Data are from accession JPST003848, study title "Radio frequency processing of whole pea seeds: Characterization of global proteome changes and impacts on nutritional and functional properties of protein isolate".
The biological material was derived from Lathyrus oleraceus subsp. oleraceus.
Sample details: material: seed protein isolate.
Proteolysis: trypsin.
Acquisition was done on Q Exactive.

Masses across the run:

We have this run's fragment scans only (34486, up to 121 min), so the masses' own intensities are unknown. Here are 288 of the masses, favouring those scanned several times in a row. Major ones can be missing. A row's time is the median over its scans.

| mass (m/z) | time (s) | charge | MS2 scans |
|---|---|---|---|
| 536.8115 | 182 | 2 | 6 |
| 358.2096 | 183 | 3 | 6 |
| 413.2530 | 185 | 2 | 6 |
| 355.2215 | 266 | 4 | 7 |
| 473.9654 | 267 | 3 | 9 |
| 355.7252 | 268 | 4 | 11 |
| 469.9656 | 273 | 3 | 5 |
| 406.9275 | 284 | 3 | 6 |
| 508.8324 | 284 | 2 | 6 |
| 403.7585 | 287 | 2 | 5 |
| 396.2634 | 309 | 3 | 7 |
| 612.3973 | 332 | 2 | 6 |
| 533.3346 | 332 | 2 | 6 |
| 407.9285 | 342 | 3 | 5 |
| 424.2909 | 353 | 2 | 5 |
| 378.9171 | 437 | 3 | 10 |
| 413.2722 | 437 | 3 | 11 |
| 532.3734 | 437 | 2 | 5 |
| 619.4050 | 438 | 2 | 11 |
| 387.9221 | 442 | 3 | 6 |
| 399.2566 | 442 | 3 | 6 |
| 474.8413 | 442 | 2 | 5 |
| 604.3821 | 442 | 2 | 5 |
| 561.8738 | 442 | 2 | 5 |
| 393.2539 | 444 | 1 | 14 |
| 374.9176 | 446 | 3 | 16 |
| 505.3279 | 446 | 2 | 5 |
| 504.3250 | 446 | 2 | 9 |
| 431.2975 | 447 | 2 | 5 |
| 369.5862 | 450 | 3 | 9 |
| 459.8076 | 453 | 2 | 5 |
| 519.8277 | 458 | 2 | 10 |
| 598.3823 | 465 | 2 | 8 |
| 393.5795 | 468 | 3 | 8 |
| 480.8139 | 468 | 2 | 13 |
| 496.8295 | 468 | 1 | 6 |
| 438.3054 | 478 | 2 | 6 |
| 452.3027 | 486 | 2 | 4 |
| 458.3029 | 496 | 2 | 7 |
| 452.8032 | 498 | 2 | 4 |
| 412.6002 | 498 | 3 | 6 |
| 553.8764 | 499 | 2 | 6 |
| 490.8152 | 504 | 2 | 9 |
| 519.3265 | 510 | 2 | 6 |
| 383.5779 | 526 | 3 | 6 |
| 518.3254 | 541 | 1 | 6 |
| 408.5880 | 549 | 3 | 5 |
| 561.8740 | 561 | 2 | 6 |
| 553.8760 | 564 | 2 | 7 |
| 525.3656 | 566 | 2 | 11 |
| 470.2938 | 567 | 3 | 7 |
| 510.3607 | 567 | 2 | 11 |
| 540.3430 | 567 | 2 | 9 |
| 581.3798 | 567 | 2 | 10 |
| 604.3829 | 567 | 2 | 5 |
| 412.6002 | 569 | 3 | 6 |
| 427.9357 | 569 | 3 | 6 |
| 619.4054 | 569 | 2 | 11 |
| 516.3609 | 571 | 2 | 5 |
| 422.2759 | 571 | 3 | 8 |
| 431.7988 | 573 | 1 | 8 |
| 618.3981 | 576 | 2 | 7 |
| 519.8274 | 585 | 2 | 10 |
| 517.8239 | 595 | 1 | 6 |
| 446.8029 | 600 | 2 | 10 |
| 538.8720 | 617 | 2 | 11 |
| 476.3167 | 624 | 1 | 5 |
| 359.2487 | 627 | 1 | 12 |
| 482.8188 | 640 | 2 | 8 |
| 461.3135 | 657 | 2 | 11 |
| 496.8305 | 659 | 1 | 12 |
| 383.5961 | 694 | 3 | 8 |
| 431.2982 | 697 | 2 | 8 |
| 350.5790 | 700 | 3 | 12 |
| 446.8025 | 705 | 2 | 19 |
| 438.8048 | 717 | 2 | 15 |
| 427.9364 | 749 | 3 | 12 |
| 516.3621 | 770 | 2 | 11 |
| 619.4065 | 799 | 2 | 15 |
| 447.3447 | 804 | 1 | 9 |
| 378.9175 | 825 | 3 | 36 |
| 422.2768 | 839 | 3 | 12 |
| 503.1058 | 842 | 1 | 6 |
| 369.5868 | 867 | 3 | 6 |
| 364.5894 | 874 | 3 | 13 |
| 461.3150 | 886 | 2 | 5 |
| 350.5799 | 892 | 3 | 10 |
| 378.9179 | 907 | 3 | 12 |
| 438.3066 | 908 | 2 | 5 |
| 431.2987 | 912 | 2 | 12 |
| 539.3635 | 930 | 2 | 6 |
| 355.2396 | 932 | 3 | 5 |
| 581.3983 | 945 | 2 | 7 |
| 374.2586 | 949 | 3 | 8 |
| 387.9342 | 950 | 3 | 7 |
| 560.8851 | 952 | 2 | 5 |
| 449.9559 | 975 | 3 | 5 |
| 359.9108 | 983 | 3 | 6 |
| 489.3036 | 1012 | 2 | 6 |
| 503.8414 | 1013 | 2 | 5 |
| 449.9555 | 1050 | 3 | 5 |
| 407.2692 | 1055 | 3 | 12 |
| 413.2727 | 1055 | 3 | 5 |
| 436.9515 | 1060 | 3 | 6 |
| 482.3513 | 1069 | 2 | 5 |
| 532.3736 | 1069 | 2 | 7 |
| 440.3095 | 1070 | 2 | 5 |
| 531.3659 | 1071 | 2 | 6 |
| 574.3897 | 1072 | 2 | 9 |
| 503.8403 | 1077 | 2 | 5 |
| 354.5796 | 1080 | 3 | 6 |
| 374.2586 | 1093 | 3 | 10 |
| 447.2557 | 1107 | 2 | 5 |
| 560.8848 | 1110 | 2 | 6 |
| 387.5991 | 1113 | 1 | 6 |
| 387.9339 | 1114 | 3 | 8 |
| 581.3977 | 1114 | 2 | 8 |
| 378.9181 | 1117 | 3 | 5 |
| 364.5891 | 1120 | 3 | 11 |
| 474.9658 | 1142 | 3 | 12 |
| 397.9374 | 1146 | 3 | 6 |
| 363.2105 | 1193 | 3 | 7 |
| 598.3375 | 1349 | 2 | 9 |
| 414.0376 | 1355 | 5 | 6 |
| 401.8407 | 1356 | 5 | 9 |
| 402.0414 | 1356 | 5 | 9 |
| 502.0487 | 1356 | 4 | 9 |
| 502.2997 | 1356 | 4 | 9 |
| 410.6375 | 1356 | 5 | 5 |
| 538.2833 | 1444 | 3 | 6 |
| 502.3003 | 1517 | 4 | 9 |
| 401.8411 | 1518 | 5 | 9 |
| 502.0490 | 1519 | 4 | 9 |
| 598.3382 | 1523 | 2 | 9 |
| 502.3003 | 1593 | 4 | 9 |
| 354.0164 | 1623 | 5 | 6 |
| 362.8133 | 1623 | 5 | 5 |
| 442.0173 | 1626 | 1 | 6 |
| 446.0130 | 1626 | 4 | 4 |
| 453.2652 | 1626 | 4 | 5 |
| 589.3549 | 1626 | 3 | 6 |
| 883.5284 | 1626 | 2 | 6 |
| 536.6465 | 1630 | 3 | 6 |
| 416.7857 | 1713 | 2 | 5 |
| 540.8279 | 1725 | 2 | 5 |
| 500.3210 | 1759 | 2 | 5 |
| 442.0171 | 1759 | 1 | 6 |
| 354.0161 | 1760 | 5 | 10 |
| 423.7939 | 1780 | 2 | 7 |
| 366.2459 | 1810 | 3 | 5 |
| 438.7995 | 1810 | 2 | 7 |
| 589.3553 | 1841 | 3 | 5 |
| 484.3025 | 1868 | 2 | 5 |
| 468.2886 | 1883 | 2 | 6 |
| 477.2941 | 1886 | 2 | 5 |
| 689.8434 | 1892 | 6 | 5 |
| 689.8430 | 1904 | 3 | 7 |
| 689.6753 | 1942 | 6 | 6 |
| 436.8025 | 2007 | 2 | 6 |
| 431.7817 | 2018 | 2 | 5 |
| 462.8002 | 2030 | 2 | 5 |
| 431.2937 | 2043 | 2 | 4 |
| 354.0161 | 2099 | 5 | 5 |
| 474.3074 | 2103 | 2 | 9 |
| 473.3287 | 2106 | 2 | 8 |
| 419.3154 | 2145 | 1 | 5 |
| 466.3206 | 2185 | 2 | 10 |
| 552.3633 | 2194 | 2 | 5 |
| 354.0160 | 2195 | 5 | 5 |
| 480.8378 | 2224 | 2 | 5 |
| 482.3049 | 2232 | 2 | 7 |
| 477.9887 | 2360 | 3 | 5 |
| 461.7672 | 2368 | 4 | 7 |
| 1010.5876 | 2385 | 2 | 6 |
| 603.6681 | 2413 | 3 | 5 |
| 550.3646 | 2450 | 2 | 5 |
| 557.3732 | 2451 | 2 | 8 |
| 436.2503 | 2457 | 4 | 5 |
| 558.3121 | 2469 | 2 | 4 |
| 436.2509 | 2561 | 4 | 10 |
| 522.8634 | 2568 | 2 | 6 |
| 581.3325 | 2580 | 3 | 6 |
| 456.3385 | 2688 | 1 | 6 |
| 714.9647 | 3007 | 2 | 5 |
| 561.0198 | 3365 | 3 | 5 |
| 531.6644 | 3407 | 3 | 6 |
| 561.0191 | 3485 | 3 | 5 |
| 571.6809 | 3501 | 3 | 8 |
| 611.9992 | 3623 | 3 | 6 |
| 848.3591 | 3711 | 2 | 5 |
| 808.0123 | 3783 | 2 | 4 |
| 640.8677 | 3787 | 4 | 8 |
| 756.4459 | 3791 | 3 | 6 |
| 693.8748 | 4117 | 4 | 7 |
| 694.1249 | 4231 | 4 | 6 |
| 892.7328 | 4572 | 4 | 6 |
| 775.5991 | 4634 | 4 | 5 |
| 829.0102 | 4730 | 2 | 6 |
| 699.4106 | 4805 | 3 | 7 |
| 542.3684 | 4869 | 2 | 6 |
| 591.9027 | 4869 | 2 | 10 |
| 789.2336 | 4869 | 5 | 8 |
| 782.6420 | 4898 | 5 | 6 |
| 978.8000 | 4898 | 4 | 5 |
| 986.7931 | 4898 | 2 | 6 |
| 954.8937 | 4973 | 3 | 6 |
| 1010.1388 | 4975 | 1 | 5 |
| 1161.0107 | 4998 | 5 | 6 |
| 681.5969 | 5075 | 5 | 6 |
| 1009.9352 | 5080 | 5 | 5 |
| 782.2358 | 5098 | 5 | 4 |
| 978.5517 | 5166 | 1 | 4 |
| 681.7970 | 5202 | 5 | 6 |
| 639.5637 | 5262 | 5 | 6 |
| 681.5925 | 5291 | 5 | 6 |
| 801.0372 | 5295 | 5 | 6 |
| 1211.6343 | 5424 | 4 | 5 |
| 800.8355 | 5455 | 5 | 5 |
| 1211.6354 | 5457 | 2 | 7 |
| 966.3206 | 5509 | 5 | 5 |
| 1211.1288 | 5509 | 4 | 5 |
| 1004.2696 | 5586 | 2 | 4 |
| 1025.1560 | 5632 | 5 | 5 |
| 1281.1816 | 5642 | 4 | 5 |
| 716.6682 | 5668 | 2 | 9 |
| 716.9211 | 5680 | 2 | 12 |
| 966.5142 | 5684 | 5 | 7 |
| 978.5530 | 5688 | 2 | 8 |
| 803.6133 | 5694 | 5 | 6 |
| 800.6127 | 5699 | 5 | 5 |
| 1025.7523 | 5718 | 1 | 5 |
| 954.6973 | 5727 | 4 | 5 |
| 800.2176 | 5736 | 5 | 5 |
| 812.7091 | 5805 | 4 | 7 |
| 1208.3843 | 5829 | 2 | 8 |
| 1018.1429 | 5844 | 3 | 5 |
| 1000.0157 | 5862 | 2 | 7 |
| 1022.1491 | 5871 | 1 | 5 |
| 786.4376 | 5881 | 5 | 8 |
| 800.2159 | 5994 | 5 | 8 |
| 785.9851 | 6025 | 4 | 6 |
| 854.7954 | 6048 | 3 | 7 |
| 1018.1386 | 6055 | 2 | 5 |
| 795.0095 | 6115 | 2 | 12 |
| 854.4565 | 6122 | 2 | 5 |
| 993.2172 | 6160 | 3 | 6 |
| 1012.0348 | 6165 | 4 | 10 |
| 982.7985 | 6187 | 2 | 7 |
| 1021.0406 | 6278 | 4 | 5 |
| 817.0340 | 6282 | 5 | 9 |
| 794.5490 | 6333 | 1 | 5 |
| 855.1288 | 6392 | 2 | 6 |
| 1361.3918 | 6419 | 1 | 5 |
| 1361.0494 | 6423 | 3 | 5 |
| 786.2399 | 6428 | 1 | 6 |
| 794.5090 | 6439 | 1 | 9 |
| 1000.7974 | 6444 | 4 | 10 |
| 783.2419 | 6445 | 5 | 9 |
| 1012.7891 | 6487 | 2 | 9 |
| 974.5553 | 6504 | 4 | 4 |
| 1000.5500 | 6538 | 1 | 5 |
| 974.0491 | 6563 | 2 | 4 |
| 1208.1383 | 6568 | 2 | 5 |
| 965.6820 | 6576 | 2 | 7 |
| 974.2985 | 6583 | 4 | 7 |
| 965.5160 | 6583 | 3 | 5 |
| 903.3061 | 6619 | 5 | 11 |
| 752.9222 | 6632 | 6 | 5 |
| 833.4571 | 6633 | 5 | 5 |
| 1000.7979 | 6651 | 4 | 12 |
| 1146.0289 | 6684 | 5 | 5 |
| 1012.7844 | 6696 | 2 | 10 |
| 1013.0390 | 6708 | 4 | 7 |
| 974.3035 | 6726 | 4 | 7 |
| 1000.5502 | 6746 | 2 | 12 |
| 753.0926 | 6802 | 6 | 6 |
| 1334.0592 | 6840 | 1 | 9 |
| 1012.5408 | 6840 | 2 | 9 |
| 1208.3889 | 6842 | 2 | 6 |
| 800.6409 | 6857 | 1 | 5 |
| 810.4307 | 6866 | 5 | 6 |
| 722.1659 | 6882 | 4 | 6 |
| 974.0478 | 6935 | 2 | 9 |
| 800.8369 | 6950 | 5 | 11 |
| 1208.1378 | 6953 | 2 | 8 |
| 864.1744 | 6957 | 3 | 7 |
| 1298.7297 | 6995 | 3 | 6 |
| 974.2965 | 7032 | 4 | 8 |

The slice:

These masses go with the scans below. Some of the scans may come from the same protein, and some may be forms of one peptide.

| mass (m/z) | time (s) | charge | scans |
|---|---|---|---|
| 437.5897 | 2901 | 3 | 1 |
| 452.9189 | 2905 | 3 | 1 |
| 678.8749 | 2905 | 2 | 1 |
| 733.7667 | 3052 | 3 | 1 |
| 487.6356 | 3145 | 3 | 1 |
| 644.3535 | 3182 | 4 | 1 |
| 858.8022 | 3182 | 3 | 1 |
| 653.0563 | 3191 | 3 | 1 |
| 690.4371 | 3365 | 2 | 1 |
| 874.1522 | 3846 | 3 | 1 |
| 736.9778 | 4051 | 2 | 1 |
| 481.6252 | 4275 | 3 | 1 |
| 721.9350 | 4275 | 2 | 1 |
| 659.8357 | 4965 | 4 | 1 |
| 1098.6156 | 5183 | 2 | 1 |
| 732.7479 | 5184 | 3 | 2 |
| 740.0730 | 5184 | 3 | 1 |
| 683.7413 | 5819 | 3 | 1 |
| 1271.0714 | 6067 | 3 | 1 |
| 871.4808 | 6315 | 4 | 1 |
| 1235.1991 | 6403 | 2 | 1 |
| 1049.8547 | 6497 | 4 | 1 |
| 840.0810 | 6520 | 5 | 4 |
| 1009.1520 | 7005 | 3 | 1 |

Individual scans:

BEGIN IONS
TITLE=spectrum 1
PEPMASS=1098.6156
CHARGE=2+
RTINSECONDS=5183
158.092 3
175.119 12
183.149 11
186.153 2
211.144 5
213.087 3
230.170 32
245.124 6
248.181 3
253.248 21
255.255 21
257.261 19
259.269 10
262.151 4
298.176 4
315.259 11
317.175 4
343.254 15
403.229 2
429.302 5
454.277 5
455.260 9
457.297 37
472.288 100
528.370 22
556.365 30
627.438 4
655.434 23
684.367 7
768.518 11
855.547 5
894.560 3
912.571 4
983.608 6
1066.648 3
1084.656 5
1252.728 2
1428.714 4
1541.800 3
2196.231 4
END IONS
Rank 1: (tmt)-LNVVLSGATWLEPDPISR (0.99)
Protein: Protein DJ-1 D (KIW84_054138, A0A9D4WV12)
Peaks accounted for:
  158.092 y1-NH3
  175.119 y1
  183.149 internal PI-CO
  211.144 internal PI
  213.087 internal PD
  230.170 tag ion
  245.124 y2-NH3
  262.151 y2
  298.176 internal PIS
  315.259 a1
  343.254 b1
  429.302 a2
  454.277 y4-H2O
  455.260 y4-NH3
  457.297 b2
  472.288 y4
  528.370 a3
  556.365 b3
  627.438 a4
  655.434 b4
  684.367 y6
  768.518 b5
  855.547 b6
  894.560 b7-H2O
  912.571 b7
  983.608 b8
  1066.648 b9-H2O
  1084.656 b9
  1252.728 b10-H2O
  1428.714 y13
  1541.800 y14
  2196.231 p

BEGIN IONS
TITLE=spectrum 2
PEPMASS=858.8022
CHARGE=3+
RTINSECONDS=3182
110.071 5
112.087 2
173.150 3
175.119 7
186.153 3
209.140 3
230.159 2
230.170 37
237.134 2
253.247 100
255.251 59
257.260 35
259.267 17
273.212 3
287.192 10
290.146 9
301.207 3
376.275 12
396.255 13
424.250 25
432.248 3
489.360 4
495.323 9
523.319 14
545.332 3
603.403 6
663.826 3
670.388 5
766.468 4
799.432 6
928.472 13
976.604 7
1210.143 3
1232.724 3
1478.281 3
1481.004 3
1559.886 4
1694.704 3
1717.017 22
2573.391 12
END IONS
Rank 1: (tmt)-GHVFEEMQRPGTPLYNIK(tmt) (0.99)
Protein: Pre-tRNA nuclear export protein (KIW84_061329, A0A9D4W256)
Peaks accounted for:
  110.071 imm H
  112.087 imm R-NH3
  230.170 tag ion
  287.192 b1
  376.275 y1
  396.255 a2
  424.250 b2
  489.360 y2
  495.323 a3
  523.319 b3
  603.403 y3
  663.826 b9-NH3^2
  670.388 b4
  766.468 y4
  799.432 b5
  928.472 b6
  976.604 y6

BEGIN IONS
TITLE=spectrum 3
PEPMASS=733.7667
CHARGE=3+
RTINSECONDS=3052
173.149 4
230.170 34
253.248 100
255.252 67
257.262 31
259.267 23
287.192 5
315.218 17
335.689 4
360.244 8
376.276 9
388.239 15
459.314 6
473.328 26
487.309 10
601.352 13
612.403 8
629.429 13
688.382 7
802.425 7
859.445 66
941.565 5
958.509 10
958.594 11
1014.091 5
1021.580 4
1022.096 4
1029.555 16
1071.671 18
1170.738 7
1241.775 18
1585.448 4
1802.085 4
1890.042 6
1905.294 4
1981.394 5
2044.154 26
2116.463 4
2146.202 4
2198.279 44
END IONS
Rank 1: (tmt)-GTVNSNGVAVLTLDRPK(tmt) (0.99)
Protein: 3-hydroxyisobutyryl-CoA hydrolase (KIW84_070377, A0A9D4VFK8)
Peaks accounted for:
  230.170 tag ion
  287.192 b1
  315.218 y3^2
  360.244 a2
  376.276 y1
  388.239 b2
  459.314 a3
  473.328 y2
  487.309 b3
  601.352 b4
  612.403 y3-NH3
  629.429 y3
  688.382 b5
  802.425 b6
  859.445 b7
  941.565 y6-NH3
  958.509 b8
  958.594 y6
  1029.555 b9
  1071.671 y7
  1170.738 y8
  1241.775 y9

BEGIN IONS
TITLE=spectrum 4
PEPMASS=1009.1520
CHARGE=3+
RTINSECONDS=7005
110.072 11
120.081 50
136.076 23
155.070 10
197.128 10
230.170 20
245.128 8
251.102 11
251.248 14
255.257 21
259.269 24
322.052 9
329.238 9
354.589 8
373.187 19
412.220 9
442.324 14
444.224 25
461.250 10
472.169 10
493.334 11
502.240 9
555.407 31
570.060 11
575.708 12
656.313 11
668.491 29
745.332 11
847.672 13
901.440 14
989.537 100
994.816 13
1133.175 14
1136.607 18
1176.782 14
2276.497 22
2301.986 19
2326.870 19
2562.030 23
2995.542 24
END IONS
Rank 1: [+229.1629]-VLLLC[+45.9877]GDFMEDYEAMVPFQALQAF (0.90)
Protein: Protein DJ-1 D (KIW84_054138, A0A9D4WV12)
Peaks accounted for:
  120.081 imm F
  136.076 imm Y
  230.170 tag ion
  322.052 internal C[+45.9877]GD
  329.238 b1
  373.187 internal PFQ
  442.324 b2
  444.224 internal PFQA
  555.407 b3
  668.491 b4
  989.537 b7
  1136.607 b8

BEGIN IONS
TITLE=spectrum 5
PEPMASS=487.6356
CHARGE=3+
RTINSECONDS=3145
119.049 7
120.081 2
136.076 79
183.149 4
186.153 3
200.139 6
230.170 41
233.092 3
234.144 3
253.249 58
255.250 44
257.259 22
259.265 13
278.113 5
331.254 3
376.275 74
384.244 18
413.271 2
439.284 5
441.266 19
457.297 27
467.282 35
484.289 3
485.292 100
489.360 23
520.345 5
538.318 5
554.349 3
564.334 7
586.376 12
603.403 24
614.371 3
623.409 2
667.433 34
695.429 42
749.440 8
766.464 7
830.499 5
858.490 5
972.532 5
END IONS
Against scan 2, this peptide measures about 1113.50 Da lighter. Shared peaks include that scan's y1, y2, y3 and y4.
Rank 1: (tmt)-PGTPLYNIK(tmt) (0.99)
Protein: Pre-tRNA nuclear export protein (KIW84_061329, A0A9D4W256)
Peaks accounted for:
  136.076 imm Y
  230.170 tag ion
  278.113 internal YN
  376.275 y1
  384.244 b2
  457.297 a3
  467.282 b3-H2O
  485.292 b3
  489.360 y2
  564.334 b4-H2O
  586.376 y3-NH3
  603.403 y3
  667.433 a5
  695.429 b5
  749.440 y4-NH3
  766.464 y4
  830.499 a6
  858.490 b6
  972.532 b7

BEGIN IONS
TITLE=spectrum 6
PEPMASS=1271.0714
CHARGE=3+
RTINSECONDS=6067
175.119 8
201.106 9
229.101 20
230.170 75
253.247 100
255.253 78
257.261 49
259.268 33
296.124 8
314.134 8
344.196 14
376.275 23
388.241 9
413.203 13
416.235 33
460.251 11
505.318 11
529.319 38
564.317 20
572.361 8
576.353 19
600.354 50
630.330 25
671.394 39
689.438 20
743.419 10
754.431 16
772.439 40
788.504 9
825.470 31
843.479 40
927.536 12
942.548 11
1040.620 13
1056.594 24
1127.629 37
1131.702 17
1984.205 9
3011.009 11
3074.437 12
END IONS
Rank 1: (tmt)-GELAATAVNAPMVPSEVLTELK(tmt)PFVVLAEK(tmt) (0.99)
Protein: D-3-phosphoglycerate dehydrogenase (KIW84_065891, A0A9D4WGM7)
Peaks accounted for:
  201.106 internal PM-CO
  229.101 internal PM
  230.170 tag ion
  296.124 internal PSE-H2O
  314.134 internal PSE
  344.196 internal PFV
  376.275 y1
  388.241 a2
  413.203 internal VPSE
  416.235 b2
  505.318 y2
  529.319 b3
  572.361 a4
  576.353 y3
  600.354 b4
  671.394 b5
  689.438 y4
  754.431 b6-H2O
  772.439 b6
  788.504 y5
  825.470 b7-H2O
  843.479 b7
  942.548 b8
  1056.594 b9
  1127.629 b10
  1131.702 y8

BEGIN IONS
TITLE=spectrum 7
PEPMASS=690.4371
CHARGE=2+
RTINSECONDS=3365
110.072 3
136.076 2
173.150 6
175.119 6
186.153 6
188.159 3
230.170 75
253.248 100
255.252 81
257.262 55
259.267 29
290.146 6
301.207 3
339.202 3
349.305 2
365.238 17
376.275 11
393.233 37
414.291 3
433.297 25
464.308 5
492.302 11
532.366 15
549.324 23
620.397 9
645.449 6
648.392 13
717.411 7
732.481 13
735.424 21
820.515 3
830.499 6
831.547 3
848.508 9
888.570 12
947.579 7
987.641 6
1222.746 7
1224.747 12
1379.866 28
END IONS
Rank 1: (tmt)-YVGVSLVGK(tmt) (0.99)
Protein: D-3-phosphoglycerate dehydrogenase (KIW84_065891, A0A9D4WGM7)
Peaks accounted for:
  136.076 imm Y
  230.170 tag ion
  365.238 a1
  376.275 y1
  393.233 b1
  433.297 y2
  464.308 a2
  492.302 b2
  532.366 y3
  549.324 b3
  620.397 a4
  645.449 y4
  648.392 b4
  717.411 b5-H2O
  732.481 y5
  735.424 b5
  820.515 a6
  830.499 b6-H2O
  831.547 y6
  848.508 b6
  888.570 y7
  947.579 b7
  987.641 y8
  1379.866 p

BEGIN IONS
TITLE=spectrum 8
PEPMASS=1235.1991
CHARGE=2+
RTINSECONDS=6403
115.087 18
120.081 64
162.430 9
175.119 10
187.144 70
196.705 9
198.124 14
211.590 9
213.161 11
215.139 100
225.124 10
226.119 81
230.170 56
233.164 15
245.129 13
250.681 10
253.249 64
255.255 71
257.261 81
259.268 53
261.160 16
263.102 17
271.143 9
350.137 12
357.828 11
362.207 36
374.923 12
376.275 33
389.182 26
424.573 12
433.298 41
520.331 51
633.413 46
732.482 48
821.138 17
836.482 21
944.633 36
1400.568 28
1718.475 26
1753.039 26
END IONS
Rank 1: unassigned

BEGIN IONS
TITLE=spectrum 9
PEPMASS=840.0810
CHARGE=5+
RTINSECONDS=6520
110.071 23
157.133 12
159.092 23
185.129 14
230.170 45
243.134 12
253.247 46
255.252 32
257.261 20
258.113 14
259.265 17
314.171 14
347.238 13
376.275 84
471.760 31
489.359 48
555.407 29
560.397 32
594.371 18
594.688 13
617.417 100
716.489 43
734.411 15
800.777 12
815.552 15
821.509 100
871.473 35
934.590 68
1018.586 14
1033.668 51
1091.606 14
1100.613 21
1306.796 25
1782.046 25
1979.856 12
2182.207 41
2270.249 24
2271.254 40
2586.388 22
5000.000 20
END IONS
Rank 1: (tmt)-LVLHELVTATPHLGASTTEAQEGVAIEIAEAVVGALK(tmt) (0.90)
Protein: D-3-phosphoglycerate dehydrogenase (KIW84_065891, A0A9D4WGM7)
Peaks accounted for:
  110.071 imm H
  157.133 internal AI-CO
  185.129 internal AI
  230.170 tag ion
  243.134 internal EL
  314.171 internal AIE
  376.275 y1
  489.359 y2
  555.407 b3
  560.397 y3
  594.371 b9-H2O^2
  594.688 b15^3
  617.417 y4
  716.489 y5
  815.552 y6
  821.509 b5
  934.590 b6
  1033.668 b7
  1091.606 b19-H2O^2
  1100.613 b19^2
  1306.796 b10
  1782.046 b15
  2182.207 b19-H2O
  2271.254 b20

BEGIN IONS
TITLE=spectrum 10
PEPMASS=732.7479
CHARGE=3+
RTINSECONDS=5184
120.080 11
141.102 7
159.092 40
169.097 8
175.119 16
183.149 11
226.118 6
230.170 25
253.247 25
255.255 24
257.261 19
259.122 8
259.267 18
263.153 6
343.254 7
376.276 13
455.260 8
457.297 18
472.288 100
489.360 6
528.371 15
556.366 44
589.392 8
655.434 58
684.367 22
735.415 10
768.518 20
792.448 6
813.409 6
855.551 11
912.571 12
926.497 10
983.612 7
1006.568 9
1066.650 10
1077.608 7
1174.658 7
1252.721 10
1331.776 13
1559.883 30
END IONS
Same neutral mass as scan 1, in a different charge state and at about the same time. The peaks in common include scan 1's b4, b5, b6, b7, b8, y1, y4 and y6.
Rank 1: (tmt)-LNVVLSGATWLEPDPISR (0.99)
Protein: Protein DJ-1 D (KIW84_054138, A0A9D4WV12)
Peaks accounted for:
  159.092 imm W
  175.119 y1
  230.170 tag ion
  343.254 b1
  455.260 y4-NH3
  457.297 b2
  472.288 y4
  528.371 a3
  556.366 b3
  655.434 b4
  684.367 y6
  768.518 b5
  813.409 y7
  855.551 b6
  912.571 b7
  926.497 y8
  983.612 b8
  1066.650 b9-H2O
  1252.721 b10-H2O

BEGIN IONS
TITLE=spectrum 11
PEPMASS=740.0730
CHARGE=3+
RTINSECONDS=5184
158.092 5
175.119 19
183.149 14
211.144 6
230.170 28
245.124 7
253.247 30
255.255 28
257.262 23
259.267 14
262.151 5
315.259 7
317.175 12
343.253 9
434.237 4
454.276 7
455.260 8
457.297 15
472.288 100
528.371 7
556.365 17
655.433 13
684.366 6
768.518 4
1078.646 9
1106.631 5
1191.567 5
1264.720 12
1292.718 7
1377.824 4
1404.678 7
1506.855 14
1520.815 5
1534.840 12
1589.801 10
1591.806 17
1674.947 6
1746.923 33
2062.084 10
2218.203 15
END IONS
Rank 1: not identified

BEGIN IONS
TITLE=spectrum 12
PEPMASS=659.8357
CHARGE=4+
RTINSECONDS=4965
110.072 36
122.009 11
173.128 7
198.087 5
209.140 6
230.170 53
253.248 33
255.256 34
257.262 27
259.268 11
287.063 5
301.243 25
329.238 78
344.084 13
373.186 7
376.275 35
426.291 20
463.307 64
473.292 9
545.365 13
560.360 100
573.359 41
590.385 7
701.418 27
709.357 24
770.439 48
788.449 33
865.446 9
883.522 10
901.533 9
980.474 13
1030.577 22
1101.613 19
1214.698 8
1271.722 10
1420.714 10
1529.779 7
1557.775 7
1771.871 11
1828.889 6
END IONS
Rank 1: [+229.1629]-VPFQSLEALGC[+45.9877]HVDGVC[+45.9877]PSK[+229.1629] (0.90)
Protein: Protein DJ-1 D (KIW84_054138, A0A9D4WV12)
Peaks accounted for:
  110.072 imm H
  230.170 tag ion
  287.063 internal C[+45.9877]H
  301.243 a1
  329.238 b1
  344.084 internal GC[+45.9877]H
  373.186 internal PFQ
  376.275 y1
  426.291 b2
  463.307 y2
  545.365 a3
  560.360 y3
  573.359 b3
  701.418 b4
  709.357 y4
  770.439 b5-H2O
  788.449 b5
  865.446 y6
  883.522 b6-H2O
  901.533 b6
  980.474 y7
  1030.577 b7
  1101.613 b8
  1214.698 b9
  1271.722 b10
  1420.714 b11
  1529.779 a12
  1557.775 b12
  1771.871 b14
  1828.889 b15

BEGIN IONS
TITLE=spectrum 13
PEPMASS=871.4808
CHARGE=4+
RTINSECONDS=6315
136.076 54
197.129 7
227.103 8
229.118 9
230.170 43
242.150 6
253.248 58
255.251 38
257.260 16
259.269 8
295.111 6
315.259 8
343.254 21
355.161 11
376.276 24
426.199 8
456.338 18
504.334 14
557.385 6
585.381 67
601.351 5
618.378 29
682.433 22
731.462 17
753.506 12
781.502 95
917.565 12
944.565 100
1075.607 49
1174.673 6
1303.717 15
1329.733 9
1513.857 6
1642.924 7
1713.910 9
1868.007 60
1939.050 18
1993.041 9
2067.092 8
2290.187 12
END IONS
Rank 1: not identified

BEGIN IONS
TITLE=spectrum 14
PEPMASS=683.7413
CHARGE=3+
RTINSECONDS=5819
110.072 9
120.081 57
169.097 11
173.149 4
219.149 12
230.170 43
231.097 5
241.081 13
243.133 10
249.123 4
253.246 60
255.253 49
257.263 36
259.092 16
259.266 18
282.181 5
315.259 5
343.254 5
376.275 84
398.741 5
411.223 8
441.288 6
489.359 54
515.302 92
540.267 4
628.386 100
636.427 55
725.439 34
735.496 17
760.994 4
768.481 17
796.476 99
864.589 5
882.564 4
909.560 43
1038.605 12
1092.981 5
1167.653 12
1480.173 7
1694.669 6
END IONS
Rank 1: (tmt)-IGDIPAIEEFVFLK(tmt) (0.99)
Protein: D-3-phosphoglycerate dehydrogenase (KIW84_065891, A0A9D4WGM7)
Peaks accounted for:
  120.081 imm F
  169.097 internal PA
  230.170 tag ion
  231.097 internal EE-CO
  241.081 internal EE-H2O
  243.133 internal IE
  259.092 internal EE
  282.181 internal IPA
  315.259 a1
  343.254 b1
  376.275 y1
  411.223 internal PAIE
  489.359 y2
  515.302 b3
  540.267 internal PAIEE
  628.386 b4
  636.427 y3
  725.439 b5
  735.496 y4
  768.481 a6
  796.476 b6
  882.564 y5
  909.560 b7
  1038.605 b8
  1167.653 b9

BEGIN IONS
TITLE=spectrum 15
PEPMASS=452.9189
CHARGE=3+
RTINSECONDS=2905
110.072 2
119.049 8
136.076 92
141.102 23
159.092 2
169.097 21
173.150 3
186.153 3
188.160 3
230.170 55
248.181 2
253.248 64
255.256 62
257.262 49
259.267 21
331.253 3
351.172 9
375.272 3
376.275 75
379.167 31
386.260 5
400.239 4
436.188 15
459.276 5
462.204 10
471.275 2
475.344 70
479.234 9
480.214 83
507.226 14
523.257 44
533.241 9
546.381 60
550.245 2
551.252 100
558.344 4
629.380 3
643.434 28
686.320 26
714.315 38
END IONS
Rank 1: [+229.1629]-C[+45.9877]TAYPAVK[+229.1629] (0.90)
Protein: Protein DJ-1 D (KIW84_054138, A0A9D4WV12)
Peaks accounted for:
  136.076 imm Y
  141.102 internal PA-CO
  169.097 internal PA
  230.170 tag ion
  351.172 a1
  376.275 y1
  379.167 b1
  462.204 b2-H2O
  475.344 y2
  480.214 b2
  523.257 a3
  533.241 b3-H2O
  546.381 y3
  551.252 b3
  643.434 y4
  686.320 a4
  714.315 b4

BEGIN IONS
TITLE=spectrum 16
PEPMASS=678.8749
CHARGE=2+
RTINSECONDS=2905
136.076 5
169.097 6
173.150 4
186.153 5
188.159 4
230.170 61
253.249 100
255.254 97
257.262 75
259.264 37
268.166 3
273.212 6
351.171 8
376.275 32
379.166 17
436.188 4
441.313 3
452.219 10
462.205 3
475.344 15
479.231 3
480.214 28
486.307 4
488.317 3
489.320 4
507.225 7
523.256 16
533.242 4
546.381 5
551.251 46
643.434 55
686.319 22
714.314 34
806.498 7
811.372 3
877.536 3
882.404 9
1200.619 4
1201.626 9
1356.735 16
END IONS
The same neutral mass as scan 15, at another charge and at about the same time. Shared peaks include that scan's b1, b2, b3, b4, y1, y2, y3 and y4.
Rank 1: [+229.1629]-C[+45.9877]TAYPAVK[+229.1629] (0.90)
Protein: Protein DJ-1 D (KIW84_054138, A0A9D4WV12)
Peaks accounted for:
  136.076 imm Y
  230.170 tag ion
  268.166 internal PAV
  351.171 a1
  376.275 y1
  379.166 b1
  452.219 a2
  462.205 b2-H2O
  475.344 y2
  480.214 b2
  523.256 a3
  533.242 b3-H2O
  546.381 y3
  551.251 b3
  643.434 y4
  686.319 a4
  714.314 b4
  806.498 y5
  811.372 b5
  877.536 y6
  882.404 b6
  1356.735 p

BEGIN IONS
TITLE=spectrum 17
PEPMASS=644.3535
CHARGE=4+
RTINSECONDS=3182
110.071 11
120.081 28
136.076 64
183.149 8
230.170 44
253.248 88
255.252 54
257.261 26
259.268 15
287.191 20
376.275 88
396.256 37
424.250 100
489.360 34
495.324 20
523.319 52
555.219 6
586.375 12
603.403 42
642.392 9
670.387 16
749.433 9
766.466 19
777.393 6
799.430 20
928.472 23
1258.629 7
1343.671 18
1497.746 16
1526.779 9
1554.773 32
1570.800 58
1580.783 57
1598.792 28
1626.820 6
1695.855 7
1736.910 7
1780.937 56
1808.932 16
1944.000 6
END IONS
The same neutral mass as scan 2, at another charge and at about the same time. Shared peaks include that scan's b3, b4, b5, b6, y1, y2, y3 and y4.
Rank 1: (tmt)-GHVFEEMQRPGTPLYNIK(tmt) (0.99)
Protein: Pre-tRNA nuclear export protein (KIW84_061329, A0A9D4W256)
Peaks accounted for:
  110.071 imm H
  120.081 imm F
  136.076 imm Y
  230.170 tag ion
  287.191 b1
  376.275 y1
  396.256 a2
  424.250 b2
  489.360 y2
  495.324 a3
  523.319 b3
  586.375 y3-NH3
  603.403 y3
  642.392 a4
  670.387 b4
  749.433 y4-NH3
  766.466 y4
  799.430 b5
  928.472 b6
  1343.671 b9
  1497.746 b11
  1570.800 a12
  1580.783 b12-H2O
  1598.792 b12
  1695.855 b13
  1780.937 a14
  1808.932 b14

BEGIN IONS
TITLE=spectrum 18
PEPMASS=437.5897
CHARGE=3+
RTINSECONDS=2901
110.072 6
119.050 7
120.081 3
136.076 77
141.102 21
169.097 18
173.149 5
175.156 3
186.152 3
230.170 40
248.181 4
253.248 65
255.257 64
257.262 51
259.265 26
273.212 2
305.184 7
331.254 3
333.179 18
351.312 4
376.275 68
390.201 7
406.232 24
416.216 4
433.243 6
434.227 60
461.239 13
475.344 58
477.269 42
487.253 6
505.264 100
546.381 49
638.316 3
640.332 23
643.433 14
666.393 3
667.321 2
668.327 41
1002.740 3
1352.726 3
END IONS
Relative to scan 15, this peptide measures about 45.99 Da lighter. Shared peaks include that scan's y1, y2, y3 and y4. Shifted by that mass: that scan's b1 to 333.179, b2 to 434.227, b3 to 505.264, b4 to 668.327.
Rank 1: [+229.1629]-CTAYPAVK[+229.1629] (0.90)
Protein: Protein DJ-1 D (KIW84_054138, A0A9D4WV12)
Peaks accounted for:
  136.076 imm Y
  141.102 internal PA-CO
  169.097 internal PA
  230.170 tag ion
  305.184 a1
  333.179 b1
  376.275 y1
  406.232 a2
  416.216 b2-H2O
  434.227 b2
  475.344 y2
  477.269 a3
  487.253 b3-H2O
  505.264 b3
  546.381 y3
  640.332 a4
  643.433 y4
  668.327 b4

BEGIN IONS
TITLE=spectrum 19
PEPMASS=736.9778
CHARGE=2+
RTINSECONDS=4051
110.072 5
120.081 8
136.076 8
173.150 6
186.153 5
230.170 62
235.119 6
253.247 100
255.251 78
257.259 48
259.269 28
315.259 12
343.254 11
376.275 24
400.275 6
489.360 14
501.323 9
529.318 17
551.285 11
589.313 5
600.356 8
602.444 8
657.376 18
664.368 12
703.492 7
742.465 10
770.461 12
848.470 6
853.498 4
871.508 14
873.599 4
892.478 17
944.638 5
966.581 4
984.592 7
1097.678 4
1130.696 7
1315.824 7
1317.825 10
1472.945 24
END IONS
Rank 1: (tmt)-LGEAGLTLLK(tmt) (0.99)
Protein: D-3-phosphoglycerate dehydrogenase (KIW84_065891, A0A9D4WGM7)
Peaks accounted for:
  230.170 tag ion
  315.259 a1
  343.254 b1
  376.275 y1
  400.275 b2
  489.360 y2
  501.323 a3
  529.318 b3
  600.356 b4
  602.444 y3
  657.376 b5
  703.492 y4
  742.465 a6
  770.461 b6
  853.498 b7-H2O
  871.508 b7
  873.599 y6
  944.638 y7
  966.581 b8-H2O
  984.592 b8
  1097.678 b9
  1130.696 y9
  1472.945 p

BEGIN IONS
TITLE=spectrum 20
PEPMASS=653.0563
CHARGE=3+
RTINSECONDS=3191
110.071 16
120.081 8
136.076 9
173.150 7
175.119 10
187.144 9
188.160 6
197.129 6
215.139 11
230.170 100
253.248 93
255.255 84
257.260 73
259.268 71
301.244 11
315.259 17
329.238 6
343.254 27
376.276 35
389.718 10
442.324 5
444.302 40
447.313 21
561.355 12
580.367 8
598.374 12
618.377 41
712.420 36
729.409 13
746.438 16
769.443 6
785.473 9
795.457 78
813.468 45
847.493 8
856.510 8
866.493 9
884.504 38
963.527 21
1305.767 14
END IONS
Rank 1: (tmt)-ITPGNTAITLQGNAK(tmt) (0.99)
Protein: Non-seed lectin (P16270)
Peaks accounted for:
  187.144 internal IT-CO
  197.129 internal IT-H2O
  215.139 internal IT
  230.170 tag ion
  315.259 a1
  343.254 b1
  376.276 y1
  444.302 b2
  447.313 y2
  561.355 y3
  580.367 b4-H2O
  598.374 b4
  618.377 y4
  712.420 b5
  729.409 y5-NH3
  746.438 y5
  785.473 a6
  795.457 b6-H2O
  813.468 b6
  856.510 a7
  866.493 b7-H2O
  884.504 b7

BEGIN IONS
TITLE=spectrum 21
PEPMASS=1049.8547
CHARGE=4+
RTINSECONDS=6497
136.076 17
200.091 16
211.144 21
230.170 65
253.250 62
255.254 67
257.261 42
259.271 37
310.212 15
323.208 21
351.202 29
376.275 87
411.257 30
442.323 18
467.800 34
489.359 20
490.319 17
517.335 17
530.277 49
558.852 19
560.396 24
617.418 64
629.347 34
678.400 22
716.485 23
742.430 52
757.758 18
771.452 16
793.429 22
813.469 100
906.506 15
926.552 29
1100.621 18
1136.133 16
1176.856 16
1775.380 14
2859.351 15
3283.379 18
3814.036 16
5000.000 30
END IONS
The same neutral mass as scan 9, at another charge and at about the same time. Shared peaks include that scan's b19^2, y1, y2, y3, y4 and y5.
Rank 1: (tmt)-LVLHELVTATPHLGASTTEAQEGVAIEIAEAVVGALK(tmt) (0.90)
Protein: D-3-phosphoglycerate dehydrogenase (KIW84_065891, A0A9D4WGM7)
Peaks accounted for:
  230.170 tag ion
  376.275 y1
  411.257 b5^2
  442.323 b2
  467.800 b6^2
  489.359 y2
  517.335 b7^2
  558.852 b8-H2O^2
  560.396 y3
  617.418 y4
  716.485 y5
  757.758 b20^3
  1100.621 b19^2
  1136.133 b20^2

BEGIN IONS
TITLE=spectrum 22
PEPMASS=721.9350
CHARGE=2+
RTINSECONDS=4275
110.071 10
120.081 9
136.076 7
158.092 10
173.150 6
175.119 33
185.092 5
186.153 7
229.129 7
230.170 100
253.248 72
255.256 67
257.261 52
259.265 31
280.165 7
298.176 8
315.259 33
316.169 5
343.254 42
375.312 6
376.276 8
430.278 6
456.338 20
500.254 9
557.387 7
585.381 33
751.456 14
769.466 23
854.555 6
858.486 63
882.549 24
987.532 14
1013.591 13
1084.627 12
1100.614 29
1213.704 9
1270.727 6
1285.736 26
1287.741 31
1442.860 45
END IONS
Rank 1: (tmt)-IIEPSLMALAR (0.99)
Protein: Ubiquitin-like domain-containing protein (KIW84_052300, A0A9D5AEY8)
Peaks accounted for:
  158.092 y1-NH3
  175.119 y1
  185.092 internal PS
  229.129 y2-NH3
  230.170 tag ion
  280.165 internal PSL-H2O
  298.176 internal PSL
  315.259 a1
  316.169 internal LMA
  343.254 b1
  430.278 y4
  456.338 b2
  500.254 internal PSLMA
  557.387 a3
  585.381 b3
  751.456 b5-H2O
  769.466 b5
  854.555 a6
  858.486 y8
  882.549 b6
  987.532 y9
  1013.591 b7
  1084.627 b8
  1100.614 y10
  1442.860 p

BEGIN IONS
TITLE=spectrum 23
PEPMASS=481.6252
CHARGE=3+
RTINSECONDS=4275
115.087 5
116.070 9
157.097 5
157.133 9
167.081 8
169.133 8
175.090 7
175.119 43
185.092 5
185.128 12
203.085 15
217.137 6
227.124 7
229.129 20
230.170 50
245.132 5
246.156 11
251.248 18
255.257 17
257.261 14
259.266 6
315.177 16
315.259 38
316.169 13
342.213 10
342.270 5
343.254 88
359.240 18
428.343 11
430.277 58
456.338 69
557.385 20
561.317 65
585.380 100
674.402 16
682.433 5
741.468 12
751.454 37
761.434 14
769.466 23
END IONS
The same neutral mass as scan 22, at another charge and at about the same time. Shared peaks include scan 22's b1, b2, b3, b5, y1 and y4.
Rank 1: (tmt)-IIEPSLMALAR (0.99)
Protein: Ubiquitin-like domain-containing protein (KIW84_052300, A0A9D5AEY8)
Peaks accounted for:
  157.097 internal PS-CO
  157.133 internal AL-CO
  167.081 internal PS-H2O
  175.090 internal MA-CO
  175.119 y1
  185.092 internal PS
  185.128 internal AL
  203.085 internal MA
  217.137 internal LM-CO
  229.129 y2-NH3
  230.170 tag ion
  245.132 internal LM
  246.156 y2
  315.259 a1
  316.169 internal LMA
  342.213 y3-NH3
  343.254 b1
  359.240 y3
  428.343 a2
  430.277 y4
  456.338 b2
  557.385 a3
  561.317 y5
  585.380 b3
  674.402 y6
  682.433 b4
  741.468 a5
  751.454 b5-H2O
  761.434 y7
  769.466 b5

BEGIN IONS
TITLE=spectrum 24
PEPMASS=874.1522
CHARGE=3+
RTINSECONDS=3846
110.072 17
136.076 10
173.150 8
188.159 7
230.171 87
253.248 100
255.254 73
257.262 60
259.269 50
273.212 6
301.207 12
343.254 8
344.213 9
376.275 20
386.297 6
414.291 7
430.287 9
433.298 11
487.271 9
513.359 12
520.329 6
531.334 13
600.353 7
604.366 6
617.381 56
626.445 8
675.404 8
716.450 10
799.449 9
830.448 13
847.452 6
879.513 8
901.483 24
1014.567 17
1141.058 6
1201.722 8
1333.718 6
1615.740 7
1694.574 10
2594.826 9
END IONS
Rank 1: (tmt)-ISTPSDAIYVGLGTHYVPSGK(tmt) (0.99)
Protein: 3-hydroxyisobutyryl-CoA hydrolase (KIW84_070377, A0A9D4VFK8)
Peaks accounted for:
  110.072 imm H
  136.076 imm Y
  230.171 tag ion
  343.254 b1
  376.275 y1
  430.287 b2
  433.298 y2
  520.329 y3
  531.334 b3
  600.353 y4-NH3
  617.381 y4
  716.450 y5
  830.448 b6
  879.513 y6
  901.483 b7
  1014.567 b8
  1333.718 b11

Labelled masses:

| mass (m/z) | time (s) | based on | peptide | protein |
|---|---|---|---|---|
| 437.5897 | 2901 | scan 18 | [+229.1629]-CTAYPAVK[+229.1629] | Protein DJ-1 D (A0A9D4WV12) |
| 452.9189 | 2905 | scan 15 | [+229.1629]-C[+45.9877]TAYPAVK[+229.1629] | Protein DJ-1 D (A0A9D4WV12) |
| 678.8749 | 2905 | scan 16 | [+229.1629]-C[+45.9877]TAYPAVK[+229.1629] | Protein DJ-1 D (A0A9D4WV12) |
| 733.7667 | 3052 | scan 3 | (tmt)-GTVNSNGVAVLTLDRPK(tmt) | 3-hydroxyisobutyryl-CoA hydrolase (A0A9D4VFK8) |
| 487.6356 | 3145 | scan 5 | (tmt)-PGTPLYNIK(tmt) | Pre-tRNA nuclear export protein (A0A9D4W256) |
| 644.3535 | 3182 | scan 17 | (tmt)-GHVFEEMQRPGTPLYNIK(tmt) | Pre-tRNA nuclear export protein (A0A9D4W256) |
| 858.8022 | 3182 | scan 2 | (tmt)-GHVFEEMQRPGTPLYNIK(tmt) | Pre-tRNA nuclear export protein (A0A9D4W256) |
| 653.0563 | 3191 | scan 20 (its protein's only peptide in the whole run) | (tmt)-ITPGNTAITLQGNAK(tmt) | Non-seed lectin (P16270) (rests on one peptide) |
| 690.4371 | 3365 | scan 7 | (tmt)-YVGVSLVGK(tmt) | D-3-phosphoglycerate dehydrogenase (A0A9D4WGM7) |
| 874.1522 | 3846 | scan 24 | (tmt)-ISTPSDAIYVGLGTHYVPSGK(tmt) | 3-hydroxyisobutyryl-CoA hydrolase (A0A9D4VFK8) |
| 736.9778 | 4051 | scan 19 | (tmt)-LGEAGLTLLK(tmt) | D-3-phosphoglycerate dehydrogenase (A0A9D4WGM7) |
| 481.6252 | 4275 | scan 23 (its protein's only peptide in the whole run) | (tmt)-IIEPSLMALAR | Ubiquitin-like domain-containing protein (A0A9D5AEY8) (rests on one peptide) |
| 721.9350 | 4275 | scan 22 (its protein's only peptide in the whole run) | (tmt)-IIEPSLMALAR | Ubiquitin-like domain-containing protein (A0A9D5AEY8) (rests on one peptide) |
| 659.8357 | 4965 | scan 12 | [+229.1629]-VPFQSLEALGC[+45.9877]HVDGVC[+45.9877]PSK[+229.1629] | Protein DJ-1 D (A0A9D4WV12) |
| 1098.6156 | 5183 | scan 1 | (tmt)-LNVVLSGATWLEPDPISR | Protein DJ-1 D (A0A9D4WV12) |
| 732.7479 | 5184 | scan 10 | (tmt)-LNVVLSGATWLEPDPISR | Protein DJ-1 D (A0A9D4WV12) |
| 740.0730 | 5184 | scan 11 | unlabelled | - |
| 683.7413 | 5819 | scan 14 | (tmt)-IGDIPAIEEFVFLK(tmt) | D-3-phosphoglycerate dehydrogenase (A0A9D4WGM7) |
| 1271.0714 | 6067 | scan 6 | (tmt)-GELAATAVNAPMVPSEVLTELK(tmt)PFVVLAEK(tmt) | D-3-phosphoglycerate dehydrogenase (A0A9D4WGM7) |
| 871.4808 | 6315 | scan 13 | unlabelled | - |
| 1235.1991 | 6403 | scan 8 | unlabelled | - |
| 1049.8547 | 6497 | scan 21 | (tmt)-LVLHELVTATPHLGASTTEAQEGVAIEIAEAVVGALK(tmt) | D-3-phosphoglycerate dehydrogenase (A0A9D4WGM7) |
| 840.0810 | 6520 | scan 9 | (tmt)-LVLHELVTATPHLGASTTEAQEGVAIEIAEAVVGALK(tmt) | D-3-phosphoglycerate dehydrogenase (A0A9D4WGM7) |
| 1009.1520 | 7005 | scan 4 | [+229.1629]-VLLLC[+45.9877]GDFMEDYEAMVPFQALQAF | Protein DJ-1 D (A0A9D4WV12) |

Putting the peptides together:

- Scans 1, 4, 10, 12, 15, 16 and 18: 4 peptides of Protein DJ-1 D (KIW84_054138, A0A9D4WV12). These scans cover residues 6-29, 214-233 and 329-354 of its 387 residues.
- Scans 2, 5 and 17: 2 peptides of Pre-tRNA nuclear export protein (KIW84_061329, A0A9D4W256). These scans cover residues 753-770 of its 843 residues.
- Scans 3 and 24: 2 peptides of 3-hydroxyisobutyryl-CoA hydrolase (KIW84_070377, A0A9D4VFK8). These scans cover residues 8-24 and 175-195 of its 377 residues.
- Scans 6, 7, 9, 14, 19 and 21: 5 peptides of D-3-phosphoglycerate dehydrogenase (KIW84_065891, A0A9D4WGM7). These scans cover residues 59-68, 182-190, 317-383 and 578-591 of its 592 residues.